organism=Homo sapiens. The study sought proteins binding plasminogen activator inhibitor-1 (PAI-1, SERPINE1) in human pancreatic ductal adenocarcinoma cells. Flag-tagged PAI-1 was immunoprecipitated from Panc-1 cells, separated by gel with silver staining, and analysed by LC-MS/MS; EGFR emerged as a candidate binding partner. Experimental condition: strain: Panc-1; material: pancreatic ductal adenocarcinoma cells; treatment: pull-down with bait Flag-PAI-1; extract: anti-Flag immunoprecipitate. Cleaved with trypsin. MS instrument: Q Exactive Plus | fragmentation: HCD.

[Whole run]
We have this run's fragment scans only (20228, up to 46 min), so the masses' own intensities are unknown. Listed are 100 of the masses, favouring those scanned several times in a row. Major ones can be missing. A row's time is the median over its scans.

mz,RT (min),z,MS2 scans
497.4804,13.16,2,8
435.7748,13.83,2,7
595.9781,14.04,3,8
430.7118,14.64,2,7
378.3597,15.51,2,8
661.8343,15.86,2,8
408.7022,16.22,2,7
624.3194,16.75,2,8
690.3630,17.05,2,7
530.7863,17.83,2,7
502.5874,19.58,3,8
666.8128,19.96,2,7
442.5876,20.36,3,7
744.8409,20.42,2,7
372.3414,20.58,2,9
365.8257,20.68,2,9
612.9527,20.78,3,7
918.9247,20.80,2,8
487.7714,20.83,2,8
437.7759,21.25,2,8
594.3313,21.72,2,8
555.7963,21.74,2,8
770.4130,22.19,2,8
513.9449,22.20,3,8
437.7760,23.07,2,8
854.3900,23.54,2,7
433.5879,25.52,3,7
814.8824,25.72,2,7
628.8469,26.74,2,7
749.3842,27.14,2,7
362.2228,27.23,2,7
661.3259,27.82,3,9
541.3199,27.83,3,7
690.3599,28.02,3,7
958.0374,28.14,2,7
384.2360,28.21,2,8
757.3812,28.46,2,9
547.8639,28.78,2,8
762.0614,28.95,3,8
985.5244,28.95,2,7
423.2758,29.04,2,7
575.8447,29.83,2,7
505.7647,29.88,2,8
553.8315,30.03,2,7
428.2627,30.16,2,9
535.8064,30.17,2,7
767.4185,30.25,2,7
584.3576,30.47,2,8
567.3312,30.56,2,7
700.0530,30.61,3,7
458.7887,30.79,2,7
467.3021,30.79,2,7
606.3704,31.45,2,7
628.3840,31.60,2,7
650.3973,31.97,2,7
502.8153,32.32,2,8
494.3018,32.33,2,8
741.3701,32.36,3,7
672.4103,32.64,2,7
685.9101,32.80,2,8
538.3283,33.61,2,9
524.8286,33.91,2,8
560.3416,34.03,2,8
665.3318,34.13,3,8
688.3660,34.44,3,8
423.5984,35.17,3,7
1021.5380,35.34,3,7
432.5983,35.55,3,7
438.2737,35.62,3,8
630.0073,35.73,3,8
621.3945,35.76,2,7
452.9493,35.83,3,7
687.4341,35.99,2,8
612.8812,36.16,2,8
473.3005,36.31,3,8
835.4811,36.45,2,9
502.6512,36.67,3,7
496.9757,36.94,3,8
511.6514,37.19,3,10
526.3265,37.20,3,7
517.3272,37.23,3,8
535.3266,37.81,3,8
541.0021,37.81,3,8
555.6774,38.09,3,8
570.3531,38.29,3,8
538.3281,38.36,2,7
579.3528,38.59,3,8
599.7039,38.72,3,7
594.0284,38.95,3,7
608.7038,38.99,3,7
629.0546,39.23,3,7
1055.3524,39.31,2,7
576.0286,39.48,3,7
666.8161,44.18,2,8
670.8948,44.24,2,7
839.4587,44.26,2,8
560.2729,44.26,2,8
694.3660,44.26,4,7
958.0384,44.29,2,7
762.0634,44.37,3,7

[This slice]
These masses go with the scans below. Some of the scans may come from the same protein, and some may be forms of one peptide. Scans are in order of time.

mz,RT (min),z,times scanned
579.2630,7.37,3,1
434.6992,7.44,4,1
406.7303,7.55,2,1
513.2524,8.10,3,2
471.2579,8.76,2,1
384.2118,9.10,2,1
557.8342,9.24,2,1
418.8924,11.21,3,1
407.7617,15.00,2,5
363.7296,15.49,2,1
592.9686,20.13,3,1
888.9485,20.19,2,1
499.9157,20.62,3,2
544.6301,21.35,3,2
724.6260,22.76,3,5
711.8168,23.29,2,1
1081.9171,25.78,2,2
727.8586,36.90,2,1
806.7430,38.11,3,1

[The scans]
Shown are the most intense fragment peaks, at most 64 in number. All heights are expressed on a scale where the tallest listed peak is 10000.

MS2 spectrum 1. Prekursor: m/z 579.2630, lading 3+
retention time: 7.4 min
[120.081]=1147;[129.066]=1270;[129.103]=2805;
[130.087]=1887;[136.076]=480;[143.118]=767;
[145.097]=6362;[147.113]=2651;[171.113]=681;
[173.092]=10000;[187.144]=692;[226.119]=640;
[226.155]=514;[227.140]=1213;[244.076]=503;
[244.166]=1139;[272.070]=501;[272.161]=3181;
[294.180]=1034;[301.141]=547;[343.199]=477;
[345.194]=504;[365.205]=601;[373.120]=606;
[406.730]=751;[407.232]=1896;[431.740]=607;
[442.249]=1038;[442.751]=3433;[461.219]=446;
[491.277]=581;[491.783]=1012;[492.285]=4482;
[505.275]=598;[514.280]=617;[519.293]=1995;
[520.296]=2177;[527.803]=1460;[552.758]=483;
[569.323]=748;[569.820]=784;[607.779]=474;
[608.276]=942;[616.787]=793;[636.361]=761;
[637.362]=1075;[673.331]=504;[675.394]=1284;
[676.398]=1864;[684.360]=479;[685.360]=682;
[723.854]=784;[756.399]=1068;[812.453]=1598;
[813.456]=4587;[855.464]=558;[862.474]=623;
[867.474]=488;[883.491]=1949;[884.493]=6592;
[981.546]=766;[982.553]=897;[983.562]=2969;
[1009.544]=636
Top hit: EC[Carbamidomethyl]TIQEKDRDGC[Carbamidomethyl]PK - good
Identified fragments:
- 129.103: y1-H2O+
- 147.113: y1+
- 130.087: y1-NH3+
- 227.140: y2-NH3+
- 244.166: y2+
- 608.276: y10-NH3++
- 616.787: y10++
- 723.854: y12++
- 373.120: b3-H2O+
- 226.155: y2-H2O+
- 673.331: y11++
- 272.070: b2-H2O+
- 552.758: y9++
- 607.779: y10-H2O++
- 461.219: y4+

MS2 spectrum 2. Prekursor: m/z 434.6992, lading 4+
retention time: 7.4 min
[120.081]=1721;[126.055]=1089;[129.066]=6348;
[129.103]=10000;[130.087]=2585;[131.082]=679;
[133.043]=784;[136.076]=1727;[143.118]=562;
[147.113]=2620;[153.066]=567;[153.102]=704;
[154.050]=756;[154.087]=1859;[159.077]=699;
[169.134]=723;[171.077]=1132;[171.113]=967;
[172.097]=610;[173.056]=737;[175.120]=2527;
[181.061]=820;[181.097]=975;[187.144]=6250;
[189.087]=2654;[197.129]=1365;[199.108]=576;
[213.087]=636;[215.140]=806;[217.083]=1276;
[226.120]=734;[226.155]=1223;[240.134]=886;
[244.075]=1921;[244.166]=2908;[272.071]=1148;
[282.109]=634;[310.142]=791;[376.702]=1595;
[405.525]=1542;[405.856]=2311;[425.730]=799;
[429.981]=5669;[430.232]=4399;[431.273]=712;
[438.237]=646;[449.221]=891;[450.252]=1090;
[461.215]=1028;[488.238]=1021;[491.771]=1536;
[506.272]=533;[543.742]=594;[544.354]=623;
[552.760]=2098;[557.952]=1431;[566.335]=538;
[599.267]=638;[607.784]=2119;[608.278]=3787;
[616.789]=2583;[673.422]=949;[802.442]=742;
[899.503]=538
The same neutral mass as scan 1, at another charge and at about the same time. Recurring here: scan 1's y1+, y2+, y4+, y9++ and y10++.
Top hit: EC[Carbamidomethyl]TIQEKDRDGC[Carbamidomethyl]PK - firm
Identified fragments:
- 129.103: y1-H2O+
- 608.278: y10-NH3++
- 244.166: y2+
- 147.113: y1+
- 130.087: y1-NH3+
- 616.789: y10++
- 607.784: y10-H2O++
- 552.760: y9++
- 226.155: y2-H2O+
- 272.071: b2-H2O+
- 461.215: y4+
- 488.238: y8++
- 449.221: y11+++
- 133.043: imm C(cam)

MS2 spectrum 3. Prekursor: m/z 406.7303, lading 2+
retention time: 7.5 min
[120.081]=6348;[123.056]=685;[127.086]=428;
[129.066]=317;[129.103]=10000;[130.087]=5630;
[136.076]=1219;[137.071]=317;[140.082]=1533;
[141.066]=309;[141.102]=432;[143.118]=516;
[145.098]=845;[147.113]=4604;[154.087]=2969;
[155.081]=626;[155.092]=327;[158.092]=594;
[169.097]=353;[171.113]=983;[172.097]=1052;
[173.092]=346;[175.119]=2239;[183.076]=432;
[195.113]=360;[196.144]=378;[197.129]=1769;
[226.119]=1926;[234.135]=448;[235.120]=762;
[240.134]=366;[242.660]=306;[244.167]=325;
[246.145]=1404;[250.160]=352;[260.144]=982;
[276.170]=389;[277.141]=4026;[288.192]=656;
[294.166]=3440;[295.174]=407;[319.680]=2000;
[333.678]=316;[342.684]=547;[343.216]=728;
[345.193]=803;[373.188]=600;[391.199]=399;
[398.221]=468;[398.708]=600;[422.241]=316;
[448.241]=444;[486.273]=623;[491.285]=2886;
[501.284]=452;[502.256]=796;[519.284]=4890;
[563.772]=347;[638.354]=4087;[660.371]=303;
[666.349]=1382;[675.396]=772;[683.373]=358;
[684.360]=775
Top hit: HRPGAFK - firm
Identified fragments:
- 129.103: y1-H2O+
- 120.081: imm F
- 130.087: y1-NH3+
- 519.284: b5+
- 147.113: y1+
- 638.354: a6+
- 277.141: b2-NH3+
- 294.166: b2+
- 491.285: a5+
- 226.119: int(PGA)
- 666.349: b6+
- 260.144: b5++
- 502.256: b5-NH3+
- 675.396: y6+
- 373.188: int(PGAF)
- 398.221: precursor-NH3++
- 448.241: b4+
- 276.170: y2-H2O+
- 333.678: b6++
- 422.241: y4+

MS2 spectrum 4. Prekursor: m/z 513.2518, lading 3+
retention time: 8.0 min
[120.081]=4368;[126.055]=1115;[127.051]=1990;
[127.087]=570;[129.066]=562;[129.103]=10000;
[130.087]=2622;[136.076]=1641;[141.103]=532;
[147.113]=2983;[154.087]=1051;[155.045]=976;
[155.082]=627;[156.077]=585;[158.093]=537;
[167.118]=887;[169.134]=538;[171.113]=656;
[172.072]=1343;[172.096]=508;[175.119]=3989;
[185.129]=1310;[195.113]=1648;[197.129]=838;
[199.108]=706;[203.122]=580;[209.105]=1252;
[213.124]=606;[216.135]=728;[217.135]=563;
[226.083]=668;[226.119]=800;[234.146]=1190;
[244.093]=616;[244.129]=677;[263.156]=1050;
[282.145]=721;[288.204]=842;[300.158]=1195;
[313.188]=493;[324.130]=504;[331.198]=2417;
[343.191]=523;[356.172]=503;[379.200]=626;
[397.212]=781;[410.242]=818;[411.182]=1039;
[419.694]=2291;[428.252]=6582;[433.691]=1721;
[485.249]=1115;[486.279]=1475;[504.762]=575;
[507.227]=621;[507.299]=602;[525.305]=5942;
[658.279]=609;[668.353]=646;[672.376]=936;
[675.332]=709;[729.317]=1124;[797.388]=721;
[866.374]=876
Top hit: GNQDKDAHFPPPSK - firm
Identified fragments:
- 129.103: y1-H2O+
- 428.252: y4+
- 525.305: y5+
- 120.081: imm F
- 147.113: y1+
- 130.087: y1-NH3+
- 331.198: y3+
- 433.691: b8++
- 195.113: int(PP)
- 172.072: b2+
- 209.105: int(AH)
- 234.146: y2+
- 729.317: b7+
- 263.156: y5++
- 155.045: b2-NH3+
- 672.376: y6+
- 167.118: int(PP-CO)
- 866.374: b8+
- 410.242: y4-H2O+
- 216.135: y2-H2O+
- 282.145: int(PPS)
- 675.332: y12-NH3++
- 244.129: int(DK)
- 379.200: int(PPPS)
- 507.227: b9++
- 244.093: int(QD)
- 658.279: b6+
- 507.299: y5-H2O+
- 324.130: int(DAH)
- 356.172: int(AHF)
- 313.188: y3-H2O+

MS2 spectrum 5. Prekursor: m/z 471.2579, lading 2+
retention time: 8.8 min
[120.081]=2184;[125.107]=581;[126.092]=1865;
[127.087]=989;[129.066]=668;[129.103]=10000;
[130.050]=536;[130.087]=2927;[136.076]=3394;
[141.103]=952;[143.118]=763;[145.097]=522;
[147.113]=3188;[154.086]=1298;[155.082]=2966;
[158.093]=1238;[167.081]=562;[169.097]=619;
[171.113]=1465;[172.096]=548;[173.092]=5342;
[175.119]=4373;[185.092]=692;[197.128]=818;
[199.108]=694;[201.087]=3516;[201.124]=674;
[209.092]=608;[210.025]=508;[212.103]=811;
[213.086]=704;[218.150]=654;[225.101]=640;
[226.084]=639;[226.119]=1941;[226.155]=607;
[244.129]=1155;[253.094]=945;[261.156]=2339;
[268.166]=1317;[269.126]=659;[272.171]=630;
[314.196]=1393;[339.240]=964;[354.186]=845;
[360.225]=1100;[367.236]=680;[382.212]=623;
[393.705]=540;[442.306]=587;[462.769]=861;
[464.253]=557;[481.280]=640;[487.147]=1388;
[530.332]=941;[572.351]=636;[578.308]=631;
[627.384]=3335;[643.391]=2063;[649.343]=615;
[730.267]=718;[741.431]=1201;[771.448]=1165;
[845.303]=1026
Top hit: AENPGLVNK - firm
Identified fragments:
- 129.103: y1-H2O+
- 173.092: a2+
- 201.087: b2+
- 627.384: y6+
- 147.113: y1+
- 130.087: y1-NH3+
- 261.156: y2+
- 314.196: y6++
- 268.166: int(PGL)
- 741.431: y7+
- 244.129: y2-NH3+
- 360.225: y3+
- 530.332: y5+
- 367.236: int(PGLV)
- 269.126: int(NPG)
- 481.280: int(PGLVN)
- 382.212: int(NPGL)

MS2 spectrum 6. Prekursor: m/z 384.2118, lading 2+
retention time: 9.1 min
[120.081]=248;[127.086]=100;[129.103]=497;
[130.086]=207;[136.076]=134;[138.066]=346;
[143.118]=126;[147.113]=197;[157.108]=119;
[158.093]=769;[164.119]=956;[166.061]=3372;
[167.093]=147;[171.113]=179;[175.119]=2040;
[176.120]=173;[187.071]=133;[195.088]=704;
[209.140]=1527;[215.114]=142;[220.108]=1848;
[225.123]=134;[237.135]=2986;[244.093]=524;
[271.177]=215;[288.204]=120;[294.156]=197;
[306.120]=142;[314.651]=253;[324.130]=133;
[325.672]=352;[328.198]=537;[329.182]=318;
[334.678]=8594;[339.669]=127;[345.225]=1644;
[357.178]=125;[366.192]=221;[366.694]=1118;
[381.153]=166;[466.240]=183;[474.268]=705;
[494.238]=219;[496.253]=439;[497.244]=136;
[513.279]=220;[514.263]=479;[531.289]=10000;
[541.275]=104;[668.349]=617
Top hit: VHGEGLR - firm
Identified fragments:
- 531.289: y5+
- 334.678: y6++
- 237.135: b2+
- 175.119: y1+
- 345.225: y3+
- 209.140: a2+
- 158.093: y1-NH3+
- 474.268: y4+
- 195.088: int(HG)
- 668.349: y6+
- 328.198: y3-NH3+
- 244.093: int(GEG)
- 514.263: y5-NH3+
- 325.672: y6-H2O++
- 513.279: y5-H2O+
- 271.177: y2-NH3+
- 294.156: b3+
- 171.113: int(GL)
- 381.153: int(HGEG)
- 167.093: int(HG-CO)
- 306.120: int(HGE-H2O)
- 187.071: int(GE)
- 324.130: int(HGE)
- 143.118: int(GL-CO)
- 357.178: int(GEGL)
- 288.204: y2+
- 157.108: y1-H2O+

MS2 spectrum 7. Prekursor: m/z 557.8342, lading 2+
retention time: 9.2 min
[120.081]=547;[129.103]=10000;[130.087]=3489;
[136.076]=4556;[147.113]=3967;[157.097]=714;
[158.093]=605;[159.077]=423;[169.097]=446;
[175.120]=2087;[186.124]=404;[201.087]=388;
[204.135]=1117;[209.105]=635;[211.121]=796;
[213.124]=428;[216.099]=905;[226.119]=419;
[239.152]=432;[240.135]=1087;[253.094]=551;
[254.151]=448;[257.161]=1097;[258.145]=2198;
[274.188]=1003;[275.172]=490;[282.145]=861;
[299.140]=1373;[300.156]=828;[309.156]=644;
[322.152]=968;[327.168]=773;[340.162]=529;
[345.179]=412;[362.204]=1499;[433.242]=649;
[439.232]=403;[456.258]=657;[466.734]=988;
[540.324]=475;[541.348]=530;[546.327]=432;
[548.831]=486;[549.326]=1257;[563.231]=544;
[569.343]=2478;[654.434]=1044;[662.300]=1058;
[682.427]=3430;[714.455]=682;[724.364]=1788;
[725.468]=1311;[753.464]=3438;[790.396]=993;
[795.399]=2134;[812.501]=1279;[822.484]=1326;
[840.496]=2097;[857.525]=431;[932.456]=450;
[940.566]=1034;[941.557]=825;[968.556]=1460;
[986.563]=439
Top hit: AREVLLASQK - firm
Identified fragments:
- 129.103: y1-H2O+
- 147.113: y1+
- 130.087: y1-NH3+
- 753.464: b7+
- 682.427: b6+
- 569.343: b5+
- 258.145: y2-NH3+
- 840.496: b8+
- 362.204: y3+
- 968.556: b9+
- 822.484: b8-H2O+
- 725.468: a7+
- 812.501: a8+
- 549.326: precursor-NH3++
- 257.161: y2-H2O+
- 654.434: a6+
- 940.566: a9+
- 211.121: b2-NH3+
- 456.258: b4+
- 433.242: y4+
- 541.348: a5+
- 340.162: b3-NH3+
- 275.172: y2+
- 548.831: precursor-H2O++
- 546.327: y5+
- 345.179: y3-NH3+
- 439.232: b4-NH3+

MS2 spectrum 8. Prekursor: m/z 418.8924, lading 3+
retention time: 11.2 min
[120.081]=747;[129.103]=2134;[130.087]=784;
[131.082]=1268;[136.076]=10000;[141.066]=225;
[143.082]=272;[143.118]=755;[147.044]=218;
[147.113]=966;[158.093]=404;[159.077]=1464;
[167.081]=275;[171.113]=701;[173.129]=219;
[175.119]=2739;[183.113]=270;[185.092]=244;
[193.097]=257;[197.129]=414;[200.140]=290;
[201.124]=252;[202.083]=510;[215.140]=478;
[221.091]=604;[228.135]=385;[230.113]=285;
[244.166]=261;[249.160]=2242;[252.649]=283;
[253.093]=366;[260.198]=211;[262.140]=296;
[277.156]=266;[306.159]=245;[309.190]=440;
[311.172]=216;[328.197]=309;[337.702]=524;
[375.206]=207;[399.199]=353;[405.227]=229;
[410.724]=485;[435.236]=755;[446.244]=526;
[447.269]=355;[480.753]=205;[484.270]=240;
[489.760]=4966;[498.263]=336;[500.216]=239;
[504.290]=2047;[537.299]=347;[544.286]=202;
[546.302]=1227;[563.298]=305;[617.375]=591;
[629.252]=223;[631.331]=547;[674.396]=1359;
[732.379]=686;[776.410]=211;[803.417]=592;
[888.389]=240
Top hit: YLSAATGRPYR - firm
Identified fragments:
- 136.076: imm Y
- 489.760: y9++
- 175.119: y1+
- 249.160: a2+
- 159.077: int(SA)
- 131.082: int(SA-CO)
- 546.302: y10++
- 435.236: y3+
- 732.379: y6-NH3+
- 631.331: y5-NH3+
- 446.244: y8++
- 410.724: b8++
- 158.093: y1-NH3+
- 537.299: y10-H2O++
- 230.113: int(SAA)
- 143.082: int(AA)
- 183.113: int(LS-H2O)
- 277.156: b2+
- 201.124: int(LS)
- 141.066: int(SA-H2O)
- 173.129: int(LS-CO)
- 375.206: y6++
- 480.753: y9-H2O++

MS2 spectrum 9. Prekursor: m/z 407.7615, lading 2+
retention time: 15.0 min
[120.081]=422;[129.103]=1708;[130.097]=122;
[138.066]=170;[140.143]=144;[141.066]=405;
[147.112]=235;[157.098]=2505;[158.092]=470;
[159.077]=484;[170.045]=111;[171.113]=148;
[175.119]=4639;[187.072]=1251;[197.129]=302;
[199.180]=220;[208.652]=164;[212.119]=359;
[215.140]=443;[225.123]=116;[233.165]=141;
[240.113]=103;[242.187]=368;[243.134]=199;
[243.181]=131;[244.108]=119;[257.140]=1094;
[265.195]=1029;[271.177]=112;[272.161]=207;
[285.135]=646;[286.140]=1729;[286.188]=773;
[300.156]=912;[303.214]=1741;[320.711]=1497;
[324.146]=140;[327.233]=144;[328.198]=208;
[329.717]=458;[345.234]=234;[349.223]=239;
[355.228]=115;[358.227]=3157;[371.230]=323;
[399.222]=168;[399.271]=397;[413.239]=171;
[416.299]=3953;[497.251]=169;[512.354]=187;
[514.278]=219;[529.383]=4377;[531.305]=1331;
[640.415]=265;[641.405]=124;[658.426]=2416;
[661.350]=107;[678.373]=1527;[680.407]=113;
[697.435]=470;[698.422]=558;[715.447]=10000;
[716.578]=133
Top hit: EGVIKIR - fair
Identified fragments:
- 175.119: y1+
- 529.383: y4+
- 416.299: y3+
- 286.140: b3+
- 187.072: b2+
- 265.195: y4++
- 159.077: a2+
- 158.092: y1-NH3+
- 399.271: y3-NH3+
- 371.230: a4+
- 512.354: y4-NH3+
- 399.222: b4+
- 271.177: y2-NH3+

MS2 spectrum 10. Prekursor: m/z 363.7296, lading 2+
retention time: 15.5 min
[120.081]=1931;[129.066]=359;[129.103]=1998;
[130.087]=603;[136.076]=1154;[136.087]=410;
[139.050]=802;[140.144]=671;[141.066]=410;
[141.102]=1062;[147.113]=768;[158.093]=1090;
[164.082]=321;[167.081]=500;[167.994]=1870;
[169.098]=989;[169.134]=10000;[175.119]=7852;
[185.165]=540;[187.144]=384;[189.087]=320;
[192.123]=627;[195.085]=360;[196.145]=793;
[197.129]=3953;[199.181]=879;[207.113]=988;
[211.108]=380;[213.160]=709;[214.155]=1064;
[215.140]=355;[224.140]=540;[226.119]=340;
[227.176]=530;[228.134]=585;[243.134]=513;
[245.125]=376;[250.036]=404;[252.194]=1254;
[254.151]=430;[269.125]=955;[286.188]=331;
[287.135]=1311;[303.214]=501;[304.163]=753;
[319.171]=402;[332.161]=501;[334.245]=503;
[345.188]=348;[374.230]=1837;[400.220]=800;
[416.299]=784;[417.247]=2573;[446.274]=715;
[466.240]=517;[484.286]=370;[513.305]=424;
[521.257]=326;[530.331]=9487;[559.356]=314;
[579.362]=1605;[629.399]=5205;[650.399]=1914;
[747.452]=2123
Top hit: PVLVGNK - good
Identified fragments:
- 169.134: a2+
- 530.331: y5+
- 629.399: y6+
- 197.129: b2+
- 417.247: y4+
- 129.103: y1-H2O+
- 400.220: y4-NH3+
- 147.113: y1+
- 213.160: int(VL)
- 130.087: y1-NH3+
- 185.165: int(VL-CO)
- 513.305: y5-NH3+

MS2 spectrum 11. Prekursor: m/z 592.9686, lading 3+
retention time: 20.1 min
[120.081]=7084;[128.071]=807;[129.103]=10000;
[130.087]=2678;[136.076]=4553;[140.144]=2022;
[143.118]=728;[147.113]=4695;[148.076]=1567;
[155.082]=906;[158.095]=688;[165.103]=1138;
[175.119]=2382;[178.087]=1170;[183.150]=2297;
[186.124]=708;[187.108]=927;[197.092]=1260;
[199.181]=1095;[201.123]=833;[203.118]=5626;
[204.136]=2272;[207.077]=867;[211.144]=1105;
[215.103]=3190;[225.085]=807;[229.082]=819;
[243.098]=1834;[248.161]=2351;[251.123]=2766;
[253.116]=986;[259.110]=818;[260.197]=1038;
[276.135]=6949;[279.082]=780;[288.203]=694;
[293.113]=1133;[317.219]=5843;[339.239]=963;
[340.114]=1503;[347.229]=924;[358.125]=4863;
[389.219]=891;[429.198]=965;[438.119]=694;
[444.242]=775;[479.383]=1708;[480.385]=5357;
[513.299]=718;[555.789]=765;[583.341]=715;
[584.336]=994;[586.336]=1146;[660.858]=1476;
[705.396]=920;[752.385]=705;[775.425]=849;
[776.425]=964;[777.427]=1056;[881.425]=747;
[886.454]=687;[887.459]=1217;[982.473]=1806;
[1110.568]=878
Top hit: [Delta:H(2)C(2)]-ESDVPLKTEEFEVTK - good
Identified fragments:
- 129.103: y1-H2O+
- 120.081: imm F
- 358.125: b3+
- 147.113: y1+
- 215.103: a2+
- 130.087: y1-NH3+
- 248.161: y2+
- 243.098: b2+
- 982.473: y8+
- 340.114: b3-H2O+
- 660.858: y11++
- 339.239: int(PLK)
- 347.229: y3+
- 1110.568: y9+
- 128.071: a1+
- 225.085: b2-H2O+
- 555.789: y9++
- 881.425: y7+
- 752.385: y6+

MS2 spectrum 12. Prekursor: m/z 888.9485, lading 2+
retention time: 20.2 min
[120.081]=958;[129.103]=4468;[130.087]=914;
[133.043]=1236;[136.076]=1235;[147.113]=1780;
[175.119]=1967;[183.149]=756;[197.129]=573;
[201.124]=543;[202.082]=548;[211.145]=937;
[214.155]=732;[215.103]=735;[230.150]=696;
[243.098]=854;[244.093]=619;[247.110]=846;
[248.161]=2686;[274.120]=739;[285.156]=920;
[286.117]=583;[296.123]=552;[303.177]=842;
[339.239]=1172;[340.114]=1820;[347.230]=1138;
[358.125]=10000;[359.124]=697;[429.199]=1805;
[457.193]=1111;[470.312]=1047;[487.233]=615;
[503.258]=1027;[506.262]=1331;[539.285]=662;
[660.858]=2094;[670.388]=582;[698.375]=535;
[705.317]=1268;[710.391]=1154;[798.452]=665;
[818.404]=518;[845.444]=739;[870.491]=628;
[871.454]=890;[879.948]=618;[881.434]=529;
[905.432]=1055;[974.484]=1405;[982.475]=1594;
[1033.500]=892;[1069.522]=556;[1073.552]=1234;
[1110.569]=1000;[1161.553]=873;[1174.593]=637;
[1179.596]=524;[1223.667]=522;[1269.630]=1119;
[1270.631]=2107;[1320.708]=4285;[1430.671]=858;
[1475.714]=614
The same neutral mass as scan 11, in a different charge state and at about the same time. The peaks in common include scan 11's b3+, y1+, y2+, y3+, y7+, y8+, y9+ and y11++.
Top hit: [Delta:H(2)C(2)]-ESDVPLKTEEFEVTK - good
Identified fragments:
- 358.125: b3+
- 129.103: y1-H2O+
- 1320.708: y11+
- 248.161: y2+
- 660.858: y11++
- 340.114: b3-H2O+
- 429.199: a4+
- 147.113: y1+
- 982.475: y8+
- 339.239: int(PLK)
- 710.391: y12++
- 347.230: y3+
- 457.193: b4+
- 1110.569: y9+
- 120.081: imm F
- 211.145: int(PL)
- 130.087: y1-NH3+
- 1430.671: b12+
- 243.098: b2+
- 183.149: int(PL-CO)
- 215.103: a2+
- 230.150: y2-H2O+
- 879.948: precursor-H2O++
- 197.129: int(VP)
- 201.124: int(VT)
- 698.375: int(PLKTEE)
- 881.434: y7+

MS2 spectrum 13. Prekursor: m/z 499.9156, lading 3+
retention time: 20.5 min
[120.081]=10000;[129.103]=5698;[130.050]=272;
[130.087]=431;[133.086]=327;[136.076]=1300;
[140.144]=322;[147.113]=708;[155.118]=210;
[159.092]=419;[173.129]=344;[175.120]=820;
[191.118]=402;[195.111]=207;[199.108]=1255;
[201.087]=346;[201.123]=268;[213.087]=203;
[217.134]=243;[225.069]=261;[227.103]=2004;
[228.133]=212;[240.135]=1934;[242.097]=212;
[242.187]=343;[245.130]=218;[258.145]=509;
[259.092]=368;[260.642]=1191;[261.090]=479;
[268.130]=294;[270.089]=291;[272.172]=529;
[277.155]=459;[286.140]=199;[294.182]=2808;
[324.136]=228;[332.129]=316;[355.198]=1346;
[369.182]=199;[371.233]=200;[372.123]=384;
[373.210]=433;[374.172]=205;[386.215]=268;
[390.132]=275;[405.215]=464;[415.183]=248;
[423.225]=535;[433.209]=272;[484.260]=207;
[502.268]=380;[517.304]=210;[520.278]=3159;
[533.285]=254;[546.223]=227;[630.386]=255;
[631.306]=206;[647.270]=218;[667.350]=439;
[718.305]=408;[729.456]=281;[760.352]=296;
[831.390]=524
Top hit: IKEEMEAFPEKF - firm
Identified fragments:
- 120.081: imm F
- 520.278: y4+
- 294.182: y2+
- 227.103: int(PE)
- 240.135: int(KE-H2O)
- 355.198: int(PEK)
- 199.108: int(PE-CO)
- 260.642: y4++
- 423.225: y3+
- 831.390: b7+
- 258.145: int(KE)
- 261.090: int(EM)
- 405.215: y3-H2O+
- 277.155: y2-NH3+
- 667.350: y5+
- 372.123: int(EEM-H2O)
- 502.268: y4-H2O+
- 259.092: int(EE)
- 201.087: int(EA)
- 242.187: b2+
- 332.129: int(MEA)
- 760.352: b6+
- 390.132: int(EEM)
- 217.134: int(FP-CO)
- 245.130: int(FP)
- 631.306: b5+
- 374.172: int(FPE)
- 371.233: b3+

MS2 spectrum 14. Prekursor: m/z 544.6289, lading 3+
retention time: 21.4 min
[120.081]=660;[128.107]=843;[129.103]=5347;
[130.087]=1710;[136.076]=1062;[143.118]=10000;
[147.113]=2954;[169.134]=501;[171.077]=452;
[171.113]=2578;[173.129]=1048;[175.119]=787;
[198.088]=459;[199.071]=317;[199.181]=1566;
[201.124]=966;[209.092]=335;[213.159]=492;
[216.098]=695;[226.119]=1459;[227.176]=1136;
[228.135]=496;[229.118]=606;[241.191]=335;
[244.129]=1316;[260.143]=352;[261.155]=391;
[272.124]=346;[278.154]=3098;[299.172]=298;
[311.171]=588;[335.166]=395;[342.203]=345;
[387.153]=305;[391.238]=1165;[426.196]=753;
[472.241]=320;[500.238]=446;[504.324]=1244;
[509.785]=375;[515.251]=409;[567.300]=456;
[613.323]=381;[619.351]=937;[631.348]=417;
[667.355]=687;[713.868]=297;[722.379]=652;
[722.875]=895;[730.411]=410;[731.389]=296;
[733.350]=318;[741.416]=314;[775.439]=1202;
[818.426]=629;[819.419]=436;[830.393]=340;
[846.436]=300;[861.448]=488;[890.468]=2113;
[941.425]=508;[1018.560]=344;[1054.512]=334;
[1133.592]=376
Top hit: AVQSLDKN[Deamidated]GVDLLMK - firm
Identified fragments:
- 143.118: a2+
- 129.103: y1-H2O+
- 278.154: y2+
- 147.113: y1+
- 171.113: b2+
- 890.468: y8+
- 130.087: y1-NH3+
- 199.181: int(LL-CO)
- 244.129: int(DK)
- 504.324: y4+
- 775.439: y7+
- 391.238: y3+
- 227.176: int(LL)
- 173.129: int(SL-CO)
- 201.124: int(SL)
- 619.351: y5+
- 722.875: y13-NH3++
- 216.098: int(QS)
- 667.355: y12++
- 722.379: y13-H2O++
- 229.118: int(LD)
- 228.135: int(VQ)
- 198.088: int(QS-H2O)
- 567.300: y10++
- 1133.592: y10+
- 509.785: y9++
- 260.143: y2-H2O+
- 272.124: int(N[Deamidated]GV)
- 342.203: int(DLL)
- 1018.560: y9+
- 472.241: int(LDKN[Deamidated])
- 387.153: int(N[Deamidated]GVD)
- 299.172: b3+
- 731.389: y13++

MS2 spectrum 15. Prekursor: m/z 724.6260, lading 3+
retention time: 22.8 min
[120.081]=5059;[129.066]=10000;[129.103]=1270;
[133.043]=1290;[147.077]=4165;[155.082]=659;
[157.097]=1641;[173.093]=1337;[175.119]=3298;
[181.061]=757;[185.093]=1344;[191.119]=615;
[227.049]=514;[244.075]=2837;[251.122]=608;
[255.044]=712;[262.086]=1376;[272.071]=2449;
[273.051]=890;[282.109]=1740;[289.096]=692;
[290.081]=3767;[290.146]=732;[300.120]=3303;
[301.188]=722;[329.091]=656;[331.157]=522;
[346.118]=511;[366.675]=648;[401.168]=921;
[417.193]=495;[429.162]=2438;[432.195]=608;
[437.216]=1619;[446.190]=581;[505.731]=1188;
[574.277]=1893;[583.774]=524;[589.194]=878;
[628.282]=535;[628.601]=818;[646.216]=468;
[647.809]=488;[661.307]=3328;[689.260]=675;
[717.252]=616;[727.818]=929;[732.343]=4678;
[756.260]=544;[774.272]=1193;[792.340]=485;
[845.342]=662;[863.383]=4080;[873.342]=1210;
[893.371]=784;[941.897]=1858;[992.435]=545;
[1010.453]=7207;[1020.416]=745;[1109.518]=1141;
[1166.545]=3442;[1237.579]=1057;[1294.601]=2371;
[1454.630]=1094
Top hit: EC[Carbamidomethyl]PSDEC[Carbamidomethyl]GAGVFMASHFDR - firm
Identified fragments:
- 129.066: int(GA)
- 1010.453: y8+
- 120.081: imm F
- 732.343: y6+
- 863.383: y7+
- 290.081: b2+
- 1166.545: y10+
- 661.307: y5+
- 300.120: int(PSD)
- 175.119: y1+
- 272.071: b2-H2O+
- 429.162: int(PSDE)
- 1294.601: y12+
- 574.277: y4+
- 941.897: y17++
- 282.109: int(PSD-H2O)
- 157.097: int(GV)
- 437.216: y3+
- 262.086: a2+
- 185.093: int(PS)
- 133.043: imm C(cam)
- 129.103: int(GV-CO)
- 505.731: y8++
- 1109.518: y9+
- 1454.630: y13+
- 1237.579: y11+
- 727.818: y13++
- 589.194: b5+
- 893.371: y16++
- 290.146: y2+
- 289.096: int(C[Carbamidomethyl]GA)
- 366.675: y6++
- 432.195: y7++
- 992.435: y8-H2O+
- 583.774: y10++
- 331.157: y5++
- 346.118: int(C[Carbamidomethyl]GAG)
- 647.809: y12++
- 792.340: y14++
- 646.216: int(PSDEC[Carbamidomethyl]G)

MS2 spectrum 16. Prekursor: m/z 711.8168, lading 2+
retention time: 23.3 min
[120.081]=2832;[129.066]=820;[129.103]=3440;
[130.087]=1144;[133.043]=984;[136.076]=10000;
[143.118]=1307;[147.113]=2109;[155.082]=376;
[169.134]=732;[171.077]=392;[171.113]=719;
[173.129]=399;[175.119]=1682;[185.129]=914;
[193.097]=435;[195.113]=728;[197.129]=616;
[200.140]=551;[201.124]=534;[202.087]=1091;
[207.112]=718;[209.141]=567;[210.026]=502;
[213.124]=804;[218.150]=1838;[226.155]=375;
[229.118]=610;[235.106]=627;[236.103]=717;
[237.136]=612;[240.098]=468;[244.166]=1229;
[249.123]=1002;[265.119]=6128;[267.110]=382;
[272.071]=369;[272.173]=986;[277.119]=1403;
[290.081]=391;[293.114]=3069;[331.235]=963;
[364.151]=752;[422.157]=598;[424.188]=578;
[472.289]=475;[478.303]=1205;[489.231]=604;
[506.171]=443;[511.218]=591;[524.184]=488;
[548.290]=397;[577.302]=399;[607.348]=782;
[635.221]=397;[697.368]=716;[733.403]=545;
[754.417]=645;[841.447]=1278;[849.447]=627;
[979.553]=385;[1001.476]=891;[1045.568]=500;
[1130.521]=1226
Top hit: YEELFSYSC[Carbamidomethyl]PK - tentative
Identified fragments:
- 136.076: imm Y
- 265.119: a2+
- 129.103: y1-H2O+
- 293.114: b2+
- 120.081: imm F
- 147.113: y1+
- 244.166: y2+
- 1130.521: y9+
- 130.087: y1-NH3+
- 133.043: imm C(cam)
- 1001.476: y8+
- 207.112: int(FS-CO)
- 235.106: int(FS)
- 422.157: b3+
- 226.155: y2-H2O+

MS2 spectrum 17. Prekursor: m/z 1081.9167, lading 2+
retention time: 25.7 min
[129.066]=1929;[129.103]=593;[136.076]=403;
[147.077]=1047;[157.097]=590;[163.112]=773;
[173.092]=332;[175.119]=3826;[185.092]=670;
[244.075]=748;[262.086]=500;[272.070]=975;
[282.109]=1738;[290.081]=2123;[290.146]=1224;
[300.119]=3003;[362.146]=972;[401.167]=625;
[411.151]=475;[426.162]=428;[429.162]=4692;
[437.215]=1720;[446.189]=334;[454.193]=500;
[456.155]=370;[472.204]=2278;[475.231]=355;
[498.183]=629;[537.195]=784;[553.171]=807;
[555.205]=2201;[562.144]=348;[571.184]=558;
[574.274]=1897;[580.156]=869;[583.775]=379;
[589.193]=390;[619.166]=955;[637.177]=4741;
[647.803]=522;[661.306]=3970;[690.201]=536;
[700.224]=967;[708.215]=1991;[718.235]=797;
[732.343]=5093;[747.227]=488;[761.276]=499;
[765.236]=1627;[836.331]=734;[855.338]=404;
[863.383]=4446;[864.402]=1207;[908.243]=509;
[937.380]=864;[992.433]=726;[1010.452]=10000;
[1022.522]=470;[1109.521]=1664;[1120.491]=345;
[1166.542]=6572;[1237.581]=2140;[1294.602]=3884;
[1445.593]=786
Relative to scan 15, this peptide measures about 9.04 Da lighter. The peaks in common include scan 15's y7+, y8+, y9+, y10+, y10++, y11+, y12+ and y12++. Shifted by that mass, divided by the ion's charge: that scan's y13+ to 1445.593, y17++ to 937.380.
Top hit: EC[Carbamidomethyl]PSDEC[Trioxidation]GAGVFMASHFDR - good
Identified fragments:
- 1010.452: y8+
- 1166.542: y10+
- 732.343: y6+
- 637.177: int(PSDEC[Trioxidation]G)
- 429.162: int(PSDE)
- 863.383: y7+
- 661.306: y5+
- 1294.602: y12+
- 175.119: y1+
- 300.119: int(PSD)
- 1237.581: y11+
- 290.081: b2+
- 129.066: int(GA)
- 574.274: y4+
- 282.109: int(PSD-H2O)
- 437.215: y3+
- 1109.521: y9+
- 290.146: y2+
- 272.070: b2-H2O+
- 700.224: b6-H2O+
- 580.156: int(PSDEC[Trioxidation])
- 937.380: y17++
- 718.235: b6+
- 1445.593: y13+
- 836.331: y15-H2O++
- 992.433: y8-H2O+
- 185.092: int(PS)
- 129.103: int(GV-CO)
- 157.097: int(GV)
- 571.184: b5-H2O+
- 647.803: y12++
- 908.243: b8-H2O+
- 262.086: a2+
- 589.193: b5+
- 583.775: y10++
- 456.155: b4-H2O+

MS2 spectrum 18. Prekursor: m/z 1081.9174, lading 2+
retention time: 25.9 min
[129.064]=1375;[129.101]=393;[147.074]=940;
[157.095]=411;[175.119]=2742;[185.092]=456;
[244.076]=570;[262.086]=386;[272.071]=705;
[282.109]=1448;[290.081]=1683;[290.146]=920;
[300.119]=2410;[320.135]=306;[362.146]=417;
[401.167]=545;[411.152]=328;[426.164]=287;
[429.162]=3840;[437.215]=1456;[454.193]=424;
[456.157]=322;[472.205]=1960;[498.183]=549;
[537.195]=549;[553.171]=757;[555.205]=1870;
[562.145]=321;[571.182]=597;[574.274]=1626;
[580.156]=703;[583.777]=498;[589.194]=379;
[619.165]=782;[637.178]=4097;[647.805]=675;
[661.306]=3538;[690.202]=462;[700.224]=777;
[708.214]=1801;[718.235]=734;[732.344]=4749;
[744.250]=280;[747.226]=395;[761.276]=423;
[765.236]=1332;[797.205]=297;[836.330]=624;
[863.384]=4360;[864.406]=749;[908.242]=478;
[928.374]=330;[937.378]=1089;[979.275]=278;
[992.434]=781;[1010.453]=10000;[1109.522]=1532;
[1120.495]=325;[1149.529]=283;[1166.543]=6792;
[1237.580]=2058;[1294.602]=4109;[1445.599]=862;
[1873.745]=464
The same precursor as scan 17 and at about the same time. Recurring here: that scan's y9+, y10+, y10++, y11+, y12+, y12++, y13+ and y17++.
Top hit: EC[Carbamidomethyl]PSDEC[Trioxidation]GAGVFMASHFDR - good
Identified fragments:
- 1010.453: y8+
- 1166.543: y10+
- 732.344: y6+
- 863.384: y7+
- 1294.602: y12+
- 637.178: int(PSDEC[Trioxidation]G)
- 429.162: int(PSDE)
- 661.306: y5+
- 175.119: y1+
- 300.119: int(PSD)
- 1237.580: y11+
- 290.081: b2+
- 574.274: y4+
- 1109.522: y9+
- 437.215: y3+
- 282.109: int(PSD-H2O)
- 937.378: y17++
- 290.146: y2+
- 1445.599: y13+
- 992.434: y8-H2O+
- 700.224: b6-H2O+
- 718.235: b6+
- 272.071: b2-H2O+
- 580.156: int(PSDEC[Trioxidation])
- 647.805: y12++
- 836.330: y15-H2O++
- 571.182: b5-H2O+
- 583.777: y10++
- 908.242: b8-H2O+
- 1873.745: y17+
- 185.092: int(PS)
- 262.086: a2+
- 589.194: b5+
- 928.374: y17-H2O++
- 456.157: b4-H2O+
- 979.275: b9-H2O+

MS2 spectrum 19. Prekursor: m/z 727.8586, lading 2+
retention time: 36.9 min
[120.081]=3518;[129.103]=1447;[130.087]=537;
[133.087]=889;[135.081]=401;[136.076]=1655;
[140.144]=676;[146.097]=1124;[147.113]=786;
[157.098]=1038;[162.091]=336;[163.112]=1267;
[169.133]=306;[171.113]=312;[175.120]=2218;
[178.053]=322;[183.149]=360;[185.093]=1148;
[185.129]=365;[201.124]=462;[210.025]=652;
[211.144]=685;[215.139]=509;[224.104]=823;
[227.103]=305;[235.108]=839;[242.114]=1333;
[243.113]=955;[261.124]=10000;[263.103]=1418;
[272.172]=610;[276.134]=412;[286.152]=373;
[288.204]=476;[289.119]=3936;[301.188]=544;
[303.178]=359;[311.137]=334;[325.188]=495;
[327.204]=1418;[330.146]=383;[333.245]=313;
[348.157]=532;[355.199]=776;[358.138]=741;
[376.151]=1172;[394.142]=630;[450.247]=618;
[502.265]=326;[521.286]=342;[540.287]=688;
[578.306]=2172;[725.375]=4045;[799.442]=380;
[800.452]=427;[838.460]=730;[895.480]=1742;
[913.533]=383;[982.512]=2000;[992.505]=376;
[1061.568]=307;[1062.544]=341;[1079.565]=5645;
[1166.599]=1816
Top hit: [Delta:H(2)C(2)]-DFSPSGIFGAFQR - fair
Identified fragments:
- 261.124: a2+
- 1079.565: y10+
- 725.375: y6+
- 289.119: b2+
- 120.081: imm F
- 175.120: y1+
- 578.306: y5+
- 982.512: y9+
- 1166.599: y11+
- 895.480: y8+
- 242.114: int(PSG)
- 376.151: b3+
- 185.093: int(SP)
- 157.098: int(SP-CO)
- 235.108: int(FS)
- 224.104: int(PSG-H2O)
- 355.199: int(PSGI)
- 358.138: b3-H2O+
- 838.460: y7+
- 540.287: y10++
- 450.247: y3+
- 348.157: a3+
- 276.134: int(FQ)
- 286.152: y2-NH3+
- 303.178: y2+
- 521.286: y4+
- 1062.544: y10-NH3+
- 502.265: int(PSGIF)
- 171.113: int(GI)

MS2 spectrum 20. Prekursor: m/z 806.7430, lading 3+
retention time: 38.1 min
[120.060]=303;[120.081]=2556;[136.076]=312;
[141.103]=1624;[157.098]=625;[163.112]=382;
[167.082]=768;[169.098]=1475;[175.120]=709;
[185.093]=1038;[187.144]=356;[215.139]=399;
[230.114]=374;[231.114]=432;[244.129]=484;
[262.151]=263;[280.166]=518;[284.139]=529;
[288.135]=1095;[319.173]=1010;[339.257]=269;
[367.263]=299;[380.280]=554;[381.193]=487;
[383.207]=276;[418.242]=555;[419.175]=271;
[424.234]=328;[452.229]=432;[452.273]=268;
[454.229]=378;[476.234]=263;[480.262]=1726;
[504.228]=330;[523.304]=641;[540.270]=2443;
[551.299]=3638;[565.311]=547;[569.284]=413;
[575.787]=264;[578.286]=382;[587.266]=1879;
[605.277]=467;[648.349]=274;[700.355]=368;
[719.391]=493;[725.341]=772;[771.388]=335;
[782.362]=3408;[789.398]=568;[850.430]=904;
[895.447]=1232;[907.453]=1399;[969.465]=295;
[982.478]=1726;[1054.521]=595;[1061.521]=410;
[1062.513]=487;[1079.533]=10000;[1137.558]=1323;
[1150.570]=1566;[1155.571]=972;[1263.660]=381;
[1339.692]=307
Top hit: APPWVPAMGFTLAPSLGC[Carbamidomethyl]FVGSR - firm
Identified fragments:
- 1079.533: y10+
- 551.299: b5+
- 782.362: y7+
- 120.081: imm F
- 540.270: y10++
- 480.262: int(PPWV)
- 982.478: y9+
- 141.103: a2+
- 1150.570: y11+
- 169.098: b2+
- 907.453: b9+
- 1137.558: b11-H2O+
- 895.447: y8+
- 185.093: int(PS)
- 319.173: y3+
- 1155.571: b11+
- 850.430: b8+
- 725.341: y6+
- 167.082: int(PS-H2O)
- 175.120: y1+
- 523.304: a5+
- 157.098: int(VG)
- 1054.521: b10+
- 418.242: y4+
- 565.311: y5+
- 284.139: int(PW)
- 719.391: b7+
- 381.193: int(PPW)
- 1062.513: y10-NH3+
- 244.129: int(VGS)
- 605.277: int(PAMGFT)
- 452.229: b4+
- 1061.521: y10-H2O+
- 215.139: int(TL)
- 1263.660: y12+
- 187.144: int(TL-CO)
- 504.228: int(PAMGF)
- 424.234: a4+
- 1339.692: b13+
- 383.207: int(PWV)
- 648.349: b6+
- 575.787: y11++
- 262.151: y2+

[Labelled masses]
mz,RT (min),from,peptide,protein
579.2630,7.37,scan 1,EC[Carbamidomethyl]TIQEKDRDGC[Carbamidomethyl]PK,PHF5A
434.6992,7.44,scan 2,EC[Carbamidomethyl]TIQEKDRDGC[Carbamidomethyl]PK,PHF5A
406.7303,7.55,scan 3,HRPGAFK,MYDGF
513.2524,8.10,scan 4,GNQDKDAHFPPPSK,OCIAD2
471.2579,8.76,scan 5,AENPGLVNK,GCSH
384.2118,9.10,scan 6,VHGEGLR,TSPO
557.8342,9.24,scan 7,AREVLLASQK,MRPS16
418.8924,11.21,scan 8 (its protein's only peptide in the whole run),YLSAATGRPYR,FMC1 (rests on one peptide)
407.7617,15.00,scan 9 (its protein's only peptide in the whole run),EGVIKIR (uncertain),"HARS2, if the peptide is right (rests on one peptide)"
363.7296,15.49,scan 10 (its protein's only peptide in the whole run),PVLVGNK,P4HA1 (rests on one peptide)
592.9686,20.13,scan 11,[Delta:H(2)C(2)]-ESDVPLKTEEFEVTK,MYDGF
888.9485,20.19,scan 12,[Delta:H(2)C(2)]-ESDVPLKTEEFEVTK,MYDGF
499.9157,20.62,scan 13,IKEEMEAFPEKF,PSMG4
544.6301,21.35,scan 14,AVQSLDKN[Deamidated]GVDLLMK,ARPC5
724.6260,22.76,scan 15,EC[Carbamidomethyl]PSDEC[Carbamidomethyl]GAGVFMASHFDR,RPS27A
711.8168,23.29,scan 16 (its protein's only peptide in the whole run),YEELFSYSC[Carbamidomethyl]PK (uncertain),"EIF3L, if the peptide is right (rests on one peptide)"
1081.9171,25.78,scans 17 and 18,EC[Carbamidomethyl]PSDEC[Trioxidation]GAGVFMASHFDR,RPS27A
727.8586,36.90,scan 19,[Delta:H(2)C(2)]-DFSPSGIFGAFQR (uncertain),"ATP5MF, if the peptide is right"
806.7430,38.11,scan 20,APPWVPAMGFTLAPSLGC[Carbamidomethyl]FVGSR,TSPO

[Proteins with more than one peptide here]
- Scans 3, 11 and 12: 2 peptides of Myeloid-derived growth factor (MYDGF, Q969H8). These scans cover residues 131-145 and 150-156 of its 173 residues.
- Scans 6 and 20: 2 peptides of Translocator protein (TSPO, P30536). These scans cover residues 2-24 and 26-32 of its 169 residues.